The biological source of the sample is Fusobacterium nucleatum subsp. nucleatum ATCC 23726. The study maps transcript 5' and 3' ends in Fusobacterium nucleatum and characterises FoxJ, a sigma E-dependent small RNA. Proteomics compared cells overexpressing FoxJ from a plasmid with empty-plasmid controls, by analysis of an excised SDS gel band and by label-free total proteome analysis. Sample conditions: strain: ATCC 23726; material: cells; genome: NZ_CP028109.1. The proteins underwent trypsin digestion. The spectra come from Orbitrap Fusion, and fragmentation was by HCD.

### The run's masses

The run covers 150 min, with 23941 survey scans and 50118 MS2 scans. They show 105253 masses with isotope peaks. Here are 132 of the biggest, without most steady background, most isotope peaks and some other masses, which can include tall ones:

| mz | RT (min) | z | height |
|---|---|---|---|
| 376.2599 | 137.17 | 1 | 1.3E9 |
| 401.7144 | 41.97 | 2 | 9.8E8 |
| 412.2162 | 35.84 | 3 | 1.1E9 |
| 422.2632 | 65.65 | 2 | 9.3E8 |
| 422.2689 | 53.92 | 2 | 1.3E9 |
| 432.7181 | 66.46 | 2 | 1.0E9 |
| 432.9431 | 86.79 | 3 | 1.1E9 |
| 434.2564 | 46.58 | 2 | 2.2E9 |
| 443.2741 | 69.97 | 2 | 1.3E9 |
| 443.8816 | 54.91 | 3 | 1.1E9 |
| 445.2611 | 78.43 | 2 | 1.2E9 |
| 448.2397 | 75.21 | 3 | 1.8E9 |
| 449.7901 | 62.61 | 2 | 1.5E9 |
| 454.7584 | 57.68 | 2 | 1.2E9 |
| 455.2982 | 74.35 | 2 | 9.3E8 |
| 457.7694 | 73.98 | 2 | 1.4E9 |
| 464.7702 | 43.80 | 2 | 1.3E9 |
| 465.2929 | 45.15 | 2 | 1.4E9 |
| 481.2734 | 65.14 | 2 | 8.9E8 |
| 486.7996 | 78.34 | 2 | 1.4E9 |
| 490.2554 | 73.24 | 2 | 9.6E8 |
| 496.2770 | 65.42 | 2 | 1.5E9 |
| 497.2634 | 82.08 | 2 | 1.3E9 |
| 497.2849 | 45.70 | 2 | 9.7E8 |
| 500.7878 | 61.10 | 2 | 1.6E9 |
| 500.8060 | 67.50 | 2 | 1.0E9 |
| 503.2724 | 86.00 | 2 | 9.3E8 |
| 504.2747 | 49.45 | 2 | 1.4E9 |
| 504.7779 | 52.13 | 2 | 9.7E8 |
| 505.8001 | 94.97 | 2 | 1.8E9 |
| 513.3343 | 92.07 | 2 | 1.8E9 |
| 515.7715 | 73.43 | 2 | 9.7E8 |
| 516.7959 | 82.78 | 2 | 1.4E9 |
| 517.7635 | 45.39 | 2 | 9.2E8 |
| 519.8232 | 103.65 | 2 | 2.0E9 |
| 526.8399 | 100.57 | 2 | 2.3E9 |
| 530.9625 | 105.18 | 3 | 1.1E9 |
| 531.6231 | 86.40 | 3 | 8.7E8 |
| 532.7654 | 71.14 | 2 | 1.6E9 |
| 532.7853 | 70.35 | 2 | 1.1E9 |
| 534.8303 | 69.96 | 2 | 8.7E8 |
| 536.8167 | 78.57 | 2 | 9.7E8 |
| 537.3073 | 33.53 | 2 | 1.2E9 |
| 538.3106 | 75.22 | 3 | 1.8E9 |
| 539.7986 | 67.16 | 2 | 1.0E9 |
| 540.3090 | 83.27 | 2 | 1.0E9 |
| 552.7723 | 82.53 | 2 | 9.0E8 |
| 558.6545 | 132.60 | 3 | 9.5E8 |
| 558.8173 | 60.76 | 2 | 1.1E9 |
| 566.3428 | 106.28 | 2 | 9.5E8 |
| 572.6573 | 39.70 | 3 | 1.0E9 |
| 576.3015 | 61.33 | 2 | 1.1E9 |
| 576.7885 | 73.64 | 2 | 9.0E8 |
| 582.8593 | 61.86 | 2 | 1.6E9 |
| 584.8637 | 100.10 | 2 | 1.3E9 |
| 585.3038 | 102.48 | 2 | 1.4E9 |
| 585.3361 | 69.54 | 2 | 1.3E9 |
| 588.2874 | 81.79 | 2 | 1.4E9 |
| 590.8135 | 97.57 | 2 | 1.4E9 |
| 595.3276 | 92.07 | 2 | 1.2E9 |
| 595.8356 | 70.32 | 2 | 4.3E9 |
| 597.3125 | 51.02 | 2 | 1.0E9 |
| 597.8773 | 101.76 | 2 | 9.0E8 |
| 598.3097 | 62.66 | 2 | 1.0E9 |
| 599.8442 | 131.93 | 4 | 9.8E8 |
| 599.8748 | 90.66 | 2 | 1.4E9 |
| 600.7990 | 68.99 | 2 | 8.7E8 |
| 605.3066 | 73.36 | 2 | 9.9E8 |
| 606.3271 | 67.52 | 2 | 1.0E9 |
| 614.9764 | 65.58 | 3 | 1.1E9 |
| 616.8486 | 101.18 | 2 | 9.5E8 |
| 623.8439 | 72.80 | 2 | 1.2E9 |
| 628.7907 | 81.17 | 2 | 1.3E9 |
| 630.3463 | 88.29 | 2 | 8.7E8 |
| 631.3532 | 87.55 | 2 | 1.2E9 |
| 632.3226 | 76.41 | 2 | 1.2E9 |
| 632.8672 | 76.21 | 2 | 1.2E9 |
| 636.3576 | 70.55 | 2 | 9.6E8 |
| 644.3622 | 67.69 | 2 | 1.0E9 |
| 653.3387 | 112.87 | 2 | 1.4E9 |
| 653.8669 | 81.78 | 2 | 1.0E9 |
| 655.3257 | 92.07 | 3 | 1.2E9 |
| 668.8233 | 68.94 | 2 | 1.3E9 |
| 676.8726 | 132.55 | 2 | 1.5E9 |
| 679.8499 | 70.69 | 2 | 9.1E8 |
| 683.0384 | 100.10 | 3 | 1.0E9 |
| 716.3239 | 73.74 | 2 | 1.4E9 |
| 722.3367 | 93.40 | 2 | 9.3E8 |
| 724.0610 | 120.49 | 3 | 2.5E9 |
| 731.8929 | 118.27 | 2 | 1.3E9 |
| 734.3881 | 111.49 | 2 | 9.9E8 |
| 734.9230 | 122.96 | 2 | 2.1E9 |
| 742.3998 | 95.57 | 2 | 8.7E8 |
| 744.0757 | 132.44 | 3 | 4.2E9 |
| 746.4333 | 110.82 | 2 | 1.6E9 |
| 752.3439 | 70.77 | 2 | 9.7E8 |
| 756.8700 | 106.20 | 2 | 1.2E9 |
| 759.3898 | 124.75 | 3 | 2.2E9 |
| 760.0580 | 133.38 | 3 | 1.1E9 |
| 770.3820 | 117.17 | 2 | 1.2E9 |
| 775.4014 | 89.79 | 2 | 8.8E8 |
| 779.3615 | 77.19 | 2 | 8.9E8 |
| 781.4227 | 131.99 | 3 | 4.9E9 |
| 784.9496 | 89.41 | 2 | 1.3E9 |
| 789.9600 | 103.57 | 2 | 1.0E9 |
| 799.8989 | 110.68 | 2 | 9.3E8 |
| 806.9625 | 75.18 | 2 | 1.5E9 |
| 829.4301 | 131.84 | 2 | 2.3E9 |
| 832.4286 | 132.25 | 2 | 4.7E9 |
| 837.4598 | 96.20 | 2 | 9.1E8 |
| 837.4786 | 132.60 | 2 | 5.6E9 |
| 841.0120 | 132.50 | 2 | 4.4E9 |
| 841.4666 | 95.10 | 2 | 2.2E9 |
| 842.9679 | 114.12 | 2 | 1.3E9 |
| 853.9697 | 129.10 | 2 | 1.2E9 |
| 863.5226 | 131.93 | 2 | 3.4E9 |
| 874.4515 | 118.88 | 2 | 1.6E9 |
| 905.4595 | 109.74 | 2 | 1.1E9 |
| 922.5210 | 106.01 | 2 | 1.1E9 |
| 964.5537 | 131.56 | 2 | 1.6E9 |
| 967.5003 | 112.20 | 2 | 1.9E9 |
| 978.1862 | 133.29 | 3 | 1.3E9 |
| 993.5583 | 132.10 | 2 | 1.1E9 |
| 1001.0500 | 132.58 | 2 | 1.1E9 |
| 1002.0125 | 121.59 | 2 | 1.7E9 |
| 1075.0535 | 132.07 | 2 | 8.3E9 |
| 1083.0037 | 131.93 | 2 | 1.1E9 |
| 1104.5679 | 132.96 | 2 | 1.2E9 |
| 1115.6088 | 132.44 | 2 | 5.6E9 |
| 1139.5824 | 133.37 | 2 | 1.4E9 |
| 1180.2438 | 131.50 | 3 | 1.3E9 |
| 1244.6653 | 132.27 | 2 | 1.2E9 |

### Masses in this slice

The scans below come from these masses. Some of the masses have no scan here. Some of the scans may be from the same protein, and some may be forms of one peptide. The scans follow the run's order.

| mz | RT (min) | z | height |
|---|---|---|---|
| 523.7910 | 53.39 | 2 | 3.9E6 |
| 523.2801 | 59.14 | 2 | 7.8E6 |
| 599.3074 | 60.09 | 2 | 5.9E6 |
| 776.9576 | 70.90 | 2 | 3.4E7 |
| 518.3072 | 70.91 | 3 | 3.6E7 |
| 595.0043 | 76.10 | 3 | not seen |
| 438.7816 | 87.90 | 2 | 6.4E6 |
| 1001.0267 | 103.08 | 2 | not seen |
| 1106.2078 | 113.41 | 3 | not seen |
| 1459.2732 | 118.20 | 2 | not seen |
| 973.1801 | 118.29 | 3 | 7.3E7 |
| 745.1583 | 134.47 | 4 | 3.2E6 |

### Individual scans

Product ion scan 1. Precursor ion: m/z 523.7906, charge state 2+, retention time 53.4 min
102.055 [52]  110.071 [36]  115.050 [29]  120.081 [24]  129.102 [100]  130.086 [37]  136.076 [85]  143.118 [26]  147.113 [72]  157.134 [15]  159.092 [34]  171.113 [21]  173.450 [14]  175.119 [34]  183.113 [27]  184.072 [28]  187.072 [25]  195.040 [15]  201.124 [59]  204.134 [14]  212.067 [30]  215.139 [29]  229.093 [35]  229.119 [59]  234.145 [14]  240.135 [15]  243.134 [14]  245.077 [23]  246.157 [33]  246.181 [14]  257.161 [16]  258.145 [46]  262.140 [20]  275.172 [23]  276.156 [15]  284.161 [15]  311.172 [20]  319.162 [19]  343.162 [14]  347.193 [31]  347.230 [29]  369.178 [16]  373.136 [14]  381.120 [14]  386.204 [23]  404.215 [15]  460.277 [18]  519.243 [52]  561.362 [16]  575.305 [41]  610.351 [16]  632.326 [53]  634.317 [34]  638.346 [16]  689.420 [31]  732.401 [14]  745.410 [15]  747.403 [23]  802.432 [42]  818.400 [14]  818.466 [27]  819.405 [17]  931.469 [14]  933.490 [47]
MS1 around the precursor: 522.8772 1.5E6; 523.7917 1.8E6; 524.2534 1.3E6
Ions assigned: y1+ (147.113), y2+ (246.181), y3+ (347.230), y5+ (561.362), y7+ (689.420), y8+ (818.466), y9+ (933.490), b2+ (229.119), y1-H2O+ (129.102), y1-NH3+ (130.086), a2+ (201.124), int(DEGA) (373.136), imm E (102.055)
Candidate: IDEGATLTVK (prob. 0.99)
From: Uncharacterized protein (HMPREF0397_1153, D5RD68)
Probably co-isolated: GGEGGIDLAEK/2 at m/z 523.26, with b2+ (115.050), y2+ (276.156), y3+ (347.193), y4+ (460.277), y5+ (575.305), y7+ (745.410), y8+ (802.432), y9+ (931.469)

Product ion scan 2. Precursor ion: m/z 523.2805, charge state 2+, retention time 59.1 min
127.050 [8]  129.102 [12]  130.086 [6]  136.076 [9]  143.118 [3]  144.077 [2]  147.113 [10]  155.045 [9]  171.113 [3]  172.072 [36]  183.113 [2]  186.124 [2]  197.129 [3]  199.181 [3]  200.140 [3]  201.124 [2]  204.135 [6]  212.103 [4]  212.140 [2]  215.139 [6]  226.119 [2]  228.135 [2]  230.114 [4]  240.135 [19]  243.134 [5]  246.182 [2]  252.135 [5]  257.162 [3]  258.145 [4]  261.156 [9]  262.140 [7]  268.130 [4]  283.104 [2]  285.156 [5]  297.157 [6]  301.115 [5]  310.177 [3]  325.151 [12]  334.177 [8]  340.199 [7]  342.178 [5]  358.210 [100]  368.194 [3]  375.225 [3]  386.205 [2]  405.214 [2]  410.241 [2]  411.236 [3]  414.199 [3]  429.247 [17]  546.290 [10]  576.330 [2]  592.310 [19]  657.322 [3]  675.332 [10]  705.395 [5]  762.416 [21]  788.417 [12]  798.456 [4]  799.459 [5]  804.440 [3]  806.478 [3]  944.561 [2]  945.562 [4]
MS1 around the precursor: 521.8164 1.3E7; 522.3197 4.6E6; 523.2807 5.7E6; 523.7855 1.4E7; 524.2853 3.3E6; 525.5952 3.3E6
Ions assigned: y1+ (147.113), y2+ (262.140), y3+ (375.225), y5+ (546.290), y6+ (675.332), y7+ (788.417), b3+ (258.145), y1-H2O+ (129.102), y1-NH3+ (130.086), y6-H2O+ (657.322), b2-H2O+ (127.050), b3-H2O+ (240.135)
Candidate: GSILEGNIDK (prob. 0.99)
From: Uncharacterized protein (HMPREF0397_1153, D5RD68)
Probably co-isolated: GNIGIYAPGGK/2 at m/z 523.78, with b2+ (172.072), y2+ (204.135), y3+ (261.156), b3+ (285.156), b4+ (342.178), y4+ (358.210), y5+ (429.247), y6+ (592.310), y7+ (705.395), y8+ (762.416)

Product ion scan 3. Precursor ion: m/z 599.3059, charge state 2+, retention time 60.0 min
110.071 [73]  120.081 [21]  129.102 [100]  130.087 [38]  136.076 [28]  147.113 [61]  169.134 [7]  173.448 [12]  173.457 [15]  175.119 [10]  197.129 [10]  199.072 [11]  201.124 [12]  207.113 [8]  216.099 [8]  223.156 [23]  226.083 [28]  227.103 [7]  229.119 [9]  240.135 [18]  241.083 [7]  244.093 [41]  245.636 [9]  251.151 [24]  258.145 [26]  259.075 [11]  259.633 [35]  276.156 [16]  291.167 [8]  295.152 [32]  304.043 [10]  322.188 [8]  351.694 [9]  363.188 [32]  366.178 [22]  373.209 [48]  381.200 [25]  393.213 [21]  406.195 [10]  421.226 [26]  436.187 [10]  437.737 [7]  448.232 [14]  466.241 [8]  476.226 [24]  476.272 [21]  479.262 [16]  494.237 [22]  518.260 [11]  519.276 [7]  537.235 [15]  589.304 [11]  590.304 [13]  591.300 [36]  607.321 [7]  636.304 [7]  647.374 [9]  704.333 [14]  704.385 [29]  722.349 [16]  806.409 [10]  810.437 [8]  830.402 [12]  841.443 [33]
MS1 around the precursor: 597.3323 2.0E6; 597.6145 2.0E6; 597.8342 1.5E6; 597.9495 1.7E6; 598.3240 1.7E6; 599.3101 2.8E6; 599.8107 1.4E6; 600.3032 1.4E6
Ions assigned: y1+ (147.113), y2+ (276.156), y3+ (363.188), y4+ (476.272), y5+ (591.300), y6+ (704.385), y7+ (841.443), y7++ (421.226), b2+ (244.093), b4+ (494.237), b5+ (607.321), b6+ (722.349), y1-H2O+ (129.102), y1-NH3+ (130.087), y2-H2O+ (258.145), b2-H2O+ (226.083), b4-H2O+ (476.226), b6-H2O+ (704.333), a2+ (216.099), a4+ (466.241), prec-H2O++ (590.304), int(IS) (201.124), int(IH-CO) (223.156), int(ID) (229.119), int(IH) (251.151), int(HID) (366.178), int(IHID) (479.262), imm H (110.071)
Candidate: ENIHIDISEK (prob. 0.90)
From: Nucleotidyl transferase AbiEii/AbiGii toxin family protein (HMPREF0397_2124, D5RFY9)

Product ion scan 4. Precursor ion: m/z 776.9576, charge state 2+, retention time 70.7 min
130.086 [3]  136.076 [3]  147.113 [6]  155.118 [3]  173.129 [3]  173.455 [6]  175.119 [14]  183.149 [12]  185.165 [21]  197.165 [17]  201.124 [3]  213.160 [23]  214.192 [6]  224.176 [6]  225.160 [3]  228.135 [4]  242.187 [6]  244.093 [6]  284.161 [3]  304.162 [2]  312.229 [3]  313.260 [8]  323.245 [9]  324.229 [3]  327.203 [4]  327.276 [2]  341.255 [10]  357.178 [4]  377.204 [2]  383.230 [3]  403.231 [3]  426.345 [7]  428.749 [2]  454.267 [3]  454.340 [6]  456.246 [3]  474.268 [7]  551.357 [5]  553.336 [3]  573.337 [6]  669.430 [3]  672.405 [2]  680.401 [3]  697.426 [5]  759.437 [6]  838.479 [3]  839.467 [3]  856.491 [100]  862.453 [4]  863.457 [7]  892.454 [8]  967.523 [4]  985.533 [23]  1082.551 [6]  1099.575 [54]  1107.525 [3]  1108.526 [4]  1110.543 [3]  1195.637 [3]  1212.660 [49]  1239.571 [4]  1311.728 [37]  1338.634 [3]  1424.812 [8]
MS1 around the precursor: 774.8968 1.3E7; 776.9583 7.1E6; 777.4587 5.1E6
Ions assigned: y1+ (175.119), y2+ (304.162), y3+ (403.231), y4+ (474.268), y5+ (573.337), y6+ (672.405), y7+ (759.437), y8+ (856.491), y8++ (428.749), y9+ (985.533), y10+ (1099.575), y11+ (1212.660), y12+ (1311.728), y13+ (1424.812), b2+ (242.187), b3+ (341.255), b4+ (454.340), b6+ (697.426), y8-H2O+ (838.479), y8-NH3+ (839.467), y9-H2O+ (967.523), y10-NH3+ (1082.551), y11-NH3+ (1195.637), b2-H2O+ (224.176), b2-NH3+ (225.160), b3-H2O+ (323.245), b3-NH3+ (324.229), b5-NH3+ (551.357), b6-NH3+ (680.401), a2+ (214.192), a3+ (313.260), a4+ (426.345), a6+ (669.430), int(IV-CO) (185.165), int(IV) (213.160), int(LN) (228.135), int(NE) (244.093), int(PSV) (284.161), int(VLN) (327.203), int(LNE) (357.178), int(PSVV) (383.230), int(PSVVA) (454.267), int(VLNE) (456.246), int(PSVVAV) (553.336)
Candidate: KIVLNEPSVVAVER (prob. 0.99)
From: Cell shape-determining protein MreB (ppx2, D5RB70)

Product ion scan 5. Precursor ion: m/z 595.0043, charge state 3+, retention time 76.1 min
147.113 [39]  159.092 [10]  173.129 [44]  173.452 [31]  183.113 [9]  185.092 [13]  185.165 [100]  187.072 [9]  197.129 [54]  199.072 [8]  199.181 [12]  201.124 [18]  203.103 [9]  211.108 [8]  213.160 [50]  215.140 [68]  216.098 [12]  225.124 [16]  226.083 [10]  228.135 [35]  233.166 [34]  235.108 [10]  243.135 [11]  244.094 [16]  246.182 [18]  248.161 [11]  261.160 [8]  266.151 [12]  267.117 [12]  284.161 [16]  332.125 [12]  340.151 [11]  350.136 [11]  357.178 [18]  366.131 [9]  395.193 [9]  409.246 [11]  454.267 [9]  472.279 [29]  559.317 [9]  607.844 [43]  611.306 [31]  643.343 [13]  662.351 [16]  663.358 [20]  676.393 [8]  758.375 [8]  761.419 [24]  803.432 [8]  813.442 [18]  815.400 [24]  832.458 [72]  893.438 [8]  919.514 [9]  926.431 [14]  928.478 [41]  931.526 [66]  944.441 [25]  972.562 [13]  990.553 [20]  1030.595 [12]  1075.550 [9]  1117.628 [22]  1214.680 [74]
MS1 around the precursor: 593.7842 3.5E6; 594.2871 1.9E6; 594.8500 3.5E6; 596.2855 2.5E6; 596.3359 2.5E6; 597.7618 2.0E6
Ions assigned: y1+ (147.113), y2+ (248.161), y5+ (662.351), y6+ (761.419), y7+ (832.458), y8+ (931.526), y9+ (1030.595), y10+ (1117.628), y10++ (559.317), y11+ (1214.680), y11++ (607.844), b2+ (213.160), y12-H2O++ (663.358), a2+ (185.165), int(PSV-H2O) (266.151), int(PSV) (284.161), int(LNE) (357.178), int(PSVVA) (454.267)
Candidate: IVLNEPSVVAVERETK (prob. 0.99)
From: Cell shape-determining protein MreB (ppx2, D5RB70)
Probably co-isolated: EIEGFSDYVK/2 at m/z 593.79, with b2+ (243.135), y2+ (246.182), y3+ (409.246), y5+ (611.306), y6+ (758.375), y7+ (815.400), y8+ (944.441)

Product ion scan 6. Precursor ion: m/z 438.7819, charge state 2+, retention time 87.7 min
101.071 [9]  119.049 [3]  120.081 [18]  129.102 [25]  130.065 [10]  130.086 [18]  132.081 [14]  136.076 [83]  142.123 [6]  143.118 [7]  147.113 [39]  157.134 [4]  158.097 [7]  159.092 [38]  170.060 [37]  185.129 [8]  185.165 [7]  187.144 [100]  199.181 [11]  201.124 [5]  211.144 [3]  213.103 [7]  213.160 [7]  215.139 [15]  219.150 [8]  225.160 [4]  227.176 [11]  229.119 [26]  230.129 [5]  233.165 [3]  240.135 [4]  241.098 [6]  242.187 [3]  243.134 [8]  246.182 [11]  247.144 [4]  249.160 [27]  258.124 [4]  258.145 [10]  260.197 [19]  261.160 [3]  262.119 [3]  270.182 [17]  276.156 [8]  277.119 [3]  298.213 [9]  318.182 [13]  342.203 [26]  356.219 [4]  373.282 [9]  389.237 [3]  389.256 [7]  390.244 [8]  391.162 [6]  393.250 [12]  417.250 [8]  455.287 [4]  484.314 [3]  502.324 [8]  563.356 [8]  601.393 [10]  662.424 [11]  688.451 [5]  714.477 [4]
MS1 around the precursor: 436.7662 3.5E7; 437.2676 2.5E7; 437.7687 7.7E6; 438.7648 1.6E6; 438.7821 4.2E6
Ions assigned: y1+ (147.113), y2+ (246.182), y3+ (393.250), y5+ (563.356), y6+ (662.424), b2+ (215.139), b5+ (484.314), y1-H2O+ (129.102), y1-NH3+ (130.086), a2+ (187.144), int(IVG) (270.182), int(GIF) (318.182), int(VGIF) (417.250), imm F (120.081)
Candidate: TIVGIFVK (prob. 0.99)
From: Uncharacterized protein (HMPREF0397_1153, D5RD68)

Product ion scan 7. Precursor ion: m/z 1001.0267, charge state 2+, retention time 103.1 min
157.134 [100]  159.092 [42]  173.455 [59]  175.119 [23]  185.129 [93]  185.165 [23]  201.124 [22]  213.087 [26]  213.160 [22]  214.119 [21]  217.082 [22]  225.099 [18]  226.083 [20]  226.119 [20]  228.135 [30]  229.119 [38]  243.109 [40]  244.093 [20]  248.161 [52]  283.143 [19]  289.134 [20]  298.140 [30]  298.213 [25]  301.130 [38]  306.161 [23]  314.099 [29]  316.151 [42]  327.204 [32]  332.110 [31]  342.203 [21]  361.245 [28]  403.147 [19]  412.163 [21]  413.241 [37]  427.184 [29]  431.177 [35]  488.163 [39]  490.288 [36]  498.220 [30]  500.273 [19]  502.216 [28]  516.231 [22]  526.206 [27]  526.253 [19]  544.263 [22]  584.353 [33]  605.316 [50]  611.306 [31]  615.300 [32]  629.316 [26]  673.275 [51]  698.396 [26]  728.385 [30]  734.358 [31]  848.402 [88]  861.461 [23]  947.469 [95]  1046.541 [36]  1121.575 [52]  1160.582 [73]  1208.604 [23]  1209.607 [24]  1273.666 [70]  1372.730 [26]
Ions assigned: y2+ (248.161), y3+ (361.245), y4+ (490.288), y5+ (605.316), y6+ (734.358), y7+ (848.402), y8+ (947.469), y9+ (1046.541), y10+ (1160.582), y11+ (1273.666), y12+ (1372.730), b2+ (185.129), b3+ (298.213), b4+ (413.241), b5+ (500.273), b6+ (629.316), b7+ (728.385), b6-H2O+ (611.306), a2+ (157.134), int(VL-CO) (185.165), int(ID-CO) (201.124), int(VL) (213.160), int(NV) (214.119), int(SE) (217.082), int(NE-H2O) (226.083), int(LN) (228.135), int(ID) (229.119), int(NE) (244.093), int(IDS-H2O) (298.140), int(DSE-H2O) (314.099), int(IDS) (316.151), int(VLN) (327.204), int(DSE) (332.110), int(IID) (342.203), int(DSEV) (431.177), int(NEDE) (488.163)
Candidate: AIIDSEVLNVVNEDEITK (prob. 0.99)
From: Nucleotidyl transferase AbiEii/AbiGii toxin family protein (HMPREF0397_2124, D5RFY9)

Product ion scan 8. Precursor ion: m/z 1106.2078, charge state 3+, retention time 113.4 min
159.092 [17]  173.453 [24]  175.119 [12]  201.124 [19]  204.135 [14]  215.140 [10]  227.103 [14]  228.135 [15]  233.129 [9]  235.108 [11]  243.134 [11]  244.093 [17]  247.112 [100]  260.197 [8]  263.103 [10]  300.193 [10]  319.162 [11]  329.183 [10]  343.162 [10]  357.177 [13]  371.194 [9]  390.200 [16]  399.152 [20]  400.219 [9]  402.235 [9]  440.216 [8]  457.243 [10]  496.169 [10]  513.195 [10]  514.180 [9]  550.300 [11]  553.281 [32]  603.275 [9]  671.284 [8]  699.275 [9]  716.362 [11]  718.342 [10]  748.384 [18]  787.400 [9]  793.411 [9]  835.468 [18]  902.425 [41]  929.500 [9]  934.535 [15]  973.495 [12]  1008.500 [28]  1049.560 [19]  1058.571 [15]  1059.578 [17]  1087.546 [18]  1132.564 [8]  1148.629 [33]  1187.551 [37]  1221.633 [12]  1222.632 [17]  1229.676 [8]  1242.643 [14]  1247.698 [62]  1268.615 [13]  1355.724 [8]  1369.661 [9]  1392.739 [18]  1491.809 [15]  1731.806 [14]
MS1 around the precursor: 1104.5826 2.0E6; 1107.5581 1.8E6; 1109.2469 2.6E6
Ions assigned: no ion series assigned
Candidate: none found

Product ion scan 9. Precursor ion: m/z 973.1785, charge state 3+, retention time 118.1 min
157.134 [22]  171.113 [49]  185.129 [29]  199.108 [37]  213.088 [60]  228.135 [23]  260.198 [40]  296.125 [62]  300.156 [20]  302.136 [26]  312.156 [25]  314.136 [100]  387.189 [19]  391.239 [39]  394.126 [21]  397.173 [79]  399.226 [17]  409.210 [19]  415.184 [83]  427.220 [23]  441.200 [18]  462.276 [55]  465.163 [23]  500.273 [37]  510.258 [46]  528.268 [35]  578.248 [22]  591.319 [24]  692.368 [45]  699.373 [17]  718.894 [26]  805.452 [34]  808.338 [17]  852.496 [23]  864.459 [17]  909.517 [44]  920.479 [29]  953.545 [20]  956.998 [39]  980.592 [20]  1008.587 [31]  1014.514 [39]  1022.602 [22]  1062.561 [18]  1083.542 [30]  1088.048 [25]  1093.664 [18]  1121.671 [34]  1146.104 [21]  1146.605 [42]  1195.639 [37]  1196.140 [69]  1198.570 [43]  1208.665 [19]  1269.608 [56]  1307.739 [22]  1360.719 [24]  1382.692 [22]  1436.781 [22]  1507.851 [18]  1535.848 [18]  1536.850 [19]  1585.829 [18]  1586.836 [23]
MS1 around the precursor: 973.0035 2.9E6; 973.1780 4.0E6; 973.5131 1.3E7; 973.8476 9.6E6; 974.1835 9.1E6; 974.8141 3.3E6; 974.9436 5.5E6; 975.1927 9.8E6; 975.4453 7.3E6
Ions assigned: y2+ (260.198), y3+ (391.239), y4+ (462.276), y5+ (591.319), y6+ (692.368), y7+ (805.452), y8+ (920.479), y9+ (1083.542), y10+ (1198.570), y11+ (1269.608), y12+ (1382.692), y21++ (1146.104), y22++ (1195.639), b2+ (199.108), b3+ (314.136), b4+ (415.184), b5+ (528.268), b9+ (953.545), b14+ (1436.781), b14++ (718.894), b15+ (1535.848), b3-H2O+ (296.125), b4-H2O+ (397.173), b5-H2O+ (510.258), a2+ (171.113), a4+ (387.189), a5+ (500.273), a15+ (1507.851), int(IA-CO) (157.134), int(IA) (185.129), int(PD) (213.088), int(IAD) (300.156), int(TEA) (302.136), int(DYD) (394.126), int(EGVI) (399.226), int(PDTI) (427.220), int(ADYD) (465.163), y21++ isotope (1146.605), y22++ isotope (1196.140), b15+ isotope (1536.850)
Candidate: TPDTIVAVRPLSEGVIADYDITEAMIK (prob. 0.99)
From: Cell shape-determining protein MreB (ppx2, D5RB70)

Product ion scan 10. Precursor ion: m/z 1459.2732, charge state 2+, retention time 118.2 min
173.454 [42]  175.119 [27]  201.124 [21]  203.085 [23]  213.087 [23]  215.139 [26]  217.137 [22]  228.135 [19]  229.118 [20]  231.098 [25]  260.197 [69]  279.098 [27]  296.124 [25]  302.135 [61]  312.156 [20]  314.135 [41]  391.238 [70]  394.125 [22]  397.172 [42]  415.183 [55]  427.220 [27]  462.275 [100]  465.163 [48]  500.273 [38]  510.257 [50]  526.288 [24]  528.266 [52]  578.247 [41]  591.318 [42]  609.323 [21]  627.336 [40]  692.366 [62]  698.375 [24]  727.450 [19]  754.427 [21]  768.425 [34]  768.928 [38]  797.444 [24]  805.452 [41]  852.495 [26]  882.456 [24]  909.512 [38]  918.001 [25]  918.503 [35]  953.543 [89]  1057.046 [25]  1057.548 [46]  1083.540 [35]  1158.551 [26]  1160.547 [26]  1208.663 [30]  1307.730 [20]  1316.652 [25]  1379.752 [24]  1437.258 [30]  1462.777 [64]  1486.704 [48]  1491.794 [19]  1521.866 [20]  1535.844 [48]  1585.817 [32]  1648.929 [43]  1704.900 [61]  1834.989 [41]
Same neutral mass as scan 9, in a different charge state and at about the same time. The peaks in common include scan 9's b15+, y2+, y3+, y4+, y5+, y6+, y7+ and y9+.
Ions assigned: y2+ (260.197), y3+ (391.238), y4+ (462.275), y5+ (591.318), y6+ (692.366), y7+ (805.452), y9+ (1083.540), b3+ (314.135), b4+ (415.183), b5+ (528.266), b6+ (627.336), b7+ (698.375), b8+ (797.444), b9+ (953.543), b13+ (1379.752), b15+ (1535.844), b15++ (768.425), b16+ (1648.929), b18+ (1834.989), b18++ (918.001), b20++ (1057.046), b3-H2O+ (296.124), b4-H2O+ (397.172), b5-H2O+ (510.257), b6-H2O+ (609.323), a5+ (500.273), int(LS) (201.124), int(AM) (203.085), int(PD) (213.087), int(TI) (215.139), int(DI) (229.118), int(TE) (231.098), int(DY) (279.098), int(TEA) (302.135), int(DYD) (394.125), int(PDTI) (427.220), int(ADYD) (465.163), int(PDTIV) (526.288), b15++ isotope (768.928), b18++ isotope (918.503), b20++ isotope (1057.548)
Candidate: TPDTIVAVRPLSEGVIADYDITEAMIK (prob. 0.99)
From: Cell shape-determining protein MreB (ppx2, D5RB70)

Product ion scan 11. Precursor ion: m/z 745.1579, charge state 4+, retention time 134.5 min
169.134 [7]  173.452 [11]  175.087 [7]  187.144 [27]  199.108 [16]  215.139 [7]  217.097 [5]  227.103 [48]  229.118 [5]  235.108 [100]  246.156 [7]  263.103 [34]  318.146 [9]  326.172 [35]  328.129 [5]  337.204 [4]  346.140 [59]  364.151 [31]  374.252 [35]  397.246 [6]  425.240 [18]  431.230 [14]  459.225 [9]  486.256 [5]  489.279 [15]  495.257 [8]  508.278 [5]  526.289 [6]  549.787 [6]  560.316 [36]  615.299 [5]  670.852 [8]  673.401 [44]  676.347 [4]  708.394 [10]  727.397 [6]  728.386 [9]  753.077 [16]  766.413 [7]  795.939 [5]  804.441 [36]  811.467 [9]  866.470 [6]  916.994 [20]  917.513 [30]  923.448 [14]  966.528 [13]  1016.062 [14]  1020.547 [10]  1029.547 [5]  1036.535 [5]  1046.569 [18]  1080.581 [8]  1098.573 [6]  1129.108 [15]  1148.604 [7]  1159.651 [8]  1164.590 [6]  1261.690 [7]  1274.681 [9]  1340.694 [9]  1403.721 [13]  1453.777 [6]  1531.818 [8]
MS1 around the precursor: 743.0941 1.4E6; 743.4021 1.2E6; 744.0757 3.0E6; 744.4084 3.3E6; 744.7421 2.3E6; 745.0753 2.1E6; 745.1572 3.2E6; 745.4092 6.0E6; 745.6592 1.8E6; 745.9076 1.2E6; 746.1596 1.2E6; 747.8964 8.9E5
Ions assigned: no ion series assigned
Candidate: no peptide assigned

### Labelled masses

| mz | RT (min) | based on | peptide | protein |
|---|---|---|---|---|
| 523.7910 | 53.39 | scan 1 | IDEGATLTVK | Uncharacterized protein (D5RD68) |
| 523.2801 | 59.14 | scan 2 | GSILEGNIDK | Uncharacterized protein (D5RD68) |
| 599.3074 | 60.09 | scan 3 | ENIHIDISEK | Nucleotidyl transferase AbiEii/AbiGii toxin family protein (D5RFY9) |
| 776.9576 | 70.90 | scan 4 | KIVLNEPSVVAVER | ppx2 |
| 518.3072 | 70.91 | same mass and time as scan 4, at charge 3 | KIVLNEPSVVAVER | ppx2 |
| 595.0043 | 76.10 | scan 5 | IVLNEPSVVAVERETK | ppx2 |
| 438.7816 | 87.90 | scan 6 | TIVGIFVK | Uncharacterized protein (D5RD68) |
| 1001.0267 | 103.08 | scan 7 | AIIDSEVLNVVNEDEITK | Nucleotidyl transferase AbiEii/AbiGii toxin family protein (D5RFY9) |
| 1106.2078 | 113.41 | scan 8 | no label | - |
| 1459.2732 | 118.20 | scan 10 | TPDTIVAVRPLSEGVIADYDITEAMIK | ppx2 |
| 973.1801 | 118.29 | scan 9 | TPDTIVAVRPLSEGVIADYDITEAMIK | ppx2 |
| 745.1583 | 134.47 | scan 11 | no label | - |

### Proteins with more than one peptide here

- Scans 1, 2 and 6: 3 peptides of Uncharacterized protein (HMPREF0397_1153, D5RD68). These scans cover residues 82-89, 140-149 and 352-361 of its 619 residues.
- Scans 3 and 7: 2 peptides of Nucleotidyl transferase AbiEii/AbiGii toxin family protein (HMPREF0397_2124, D5RFY9). These scans cover residues 96-113 and 255-264 of its 323 residues.
- Scans 4, 5, 9 and 10: 3 peptides of Cell shape-determining protein MreB (ppx2, D5RB70). These scans cover residues 30-46 and 62-88 of its 342 residues.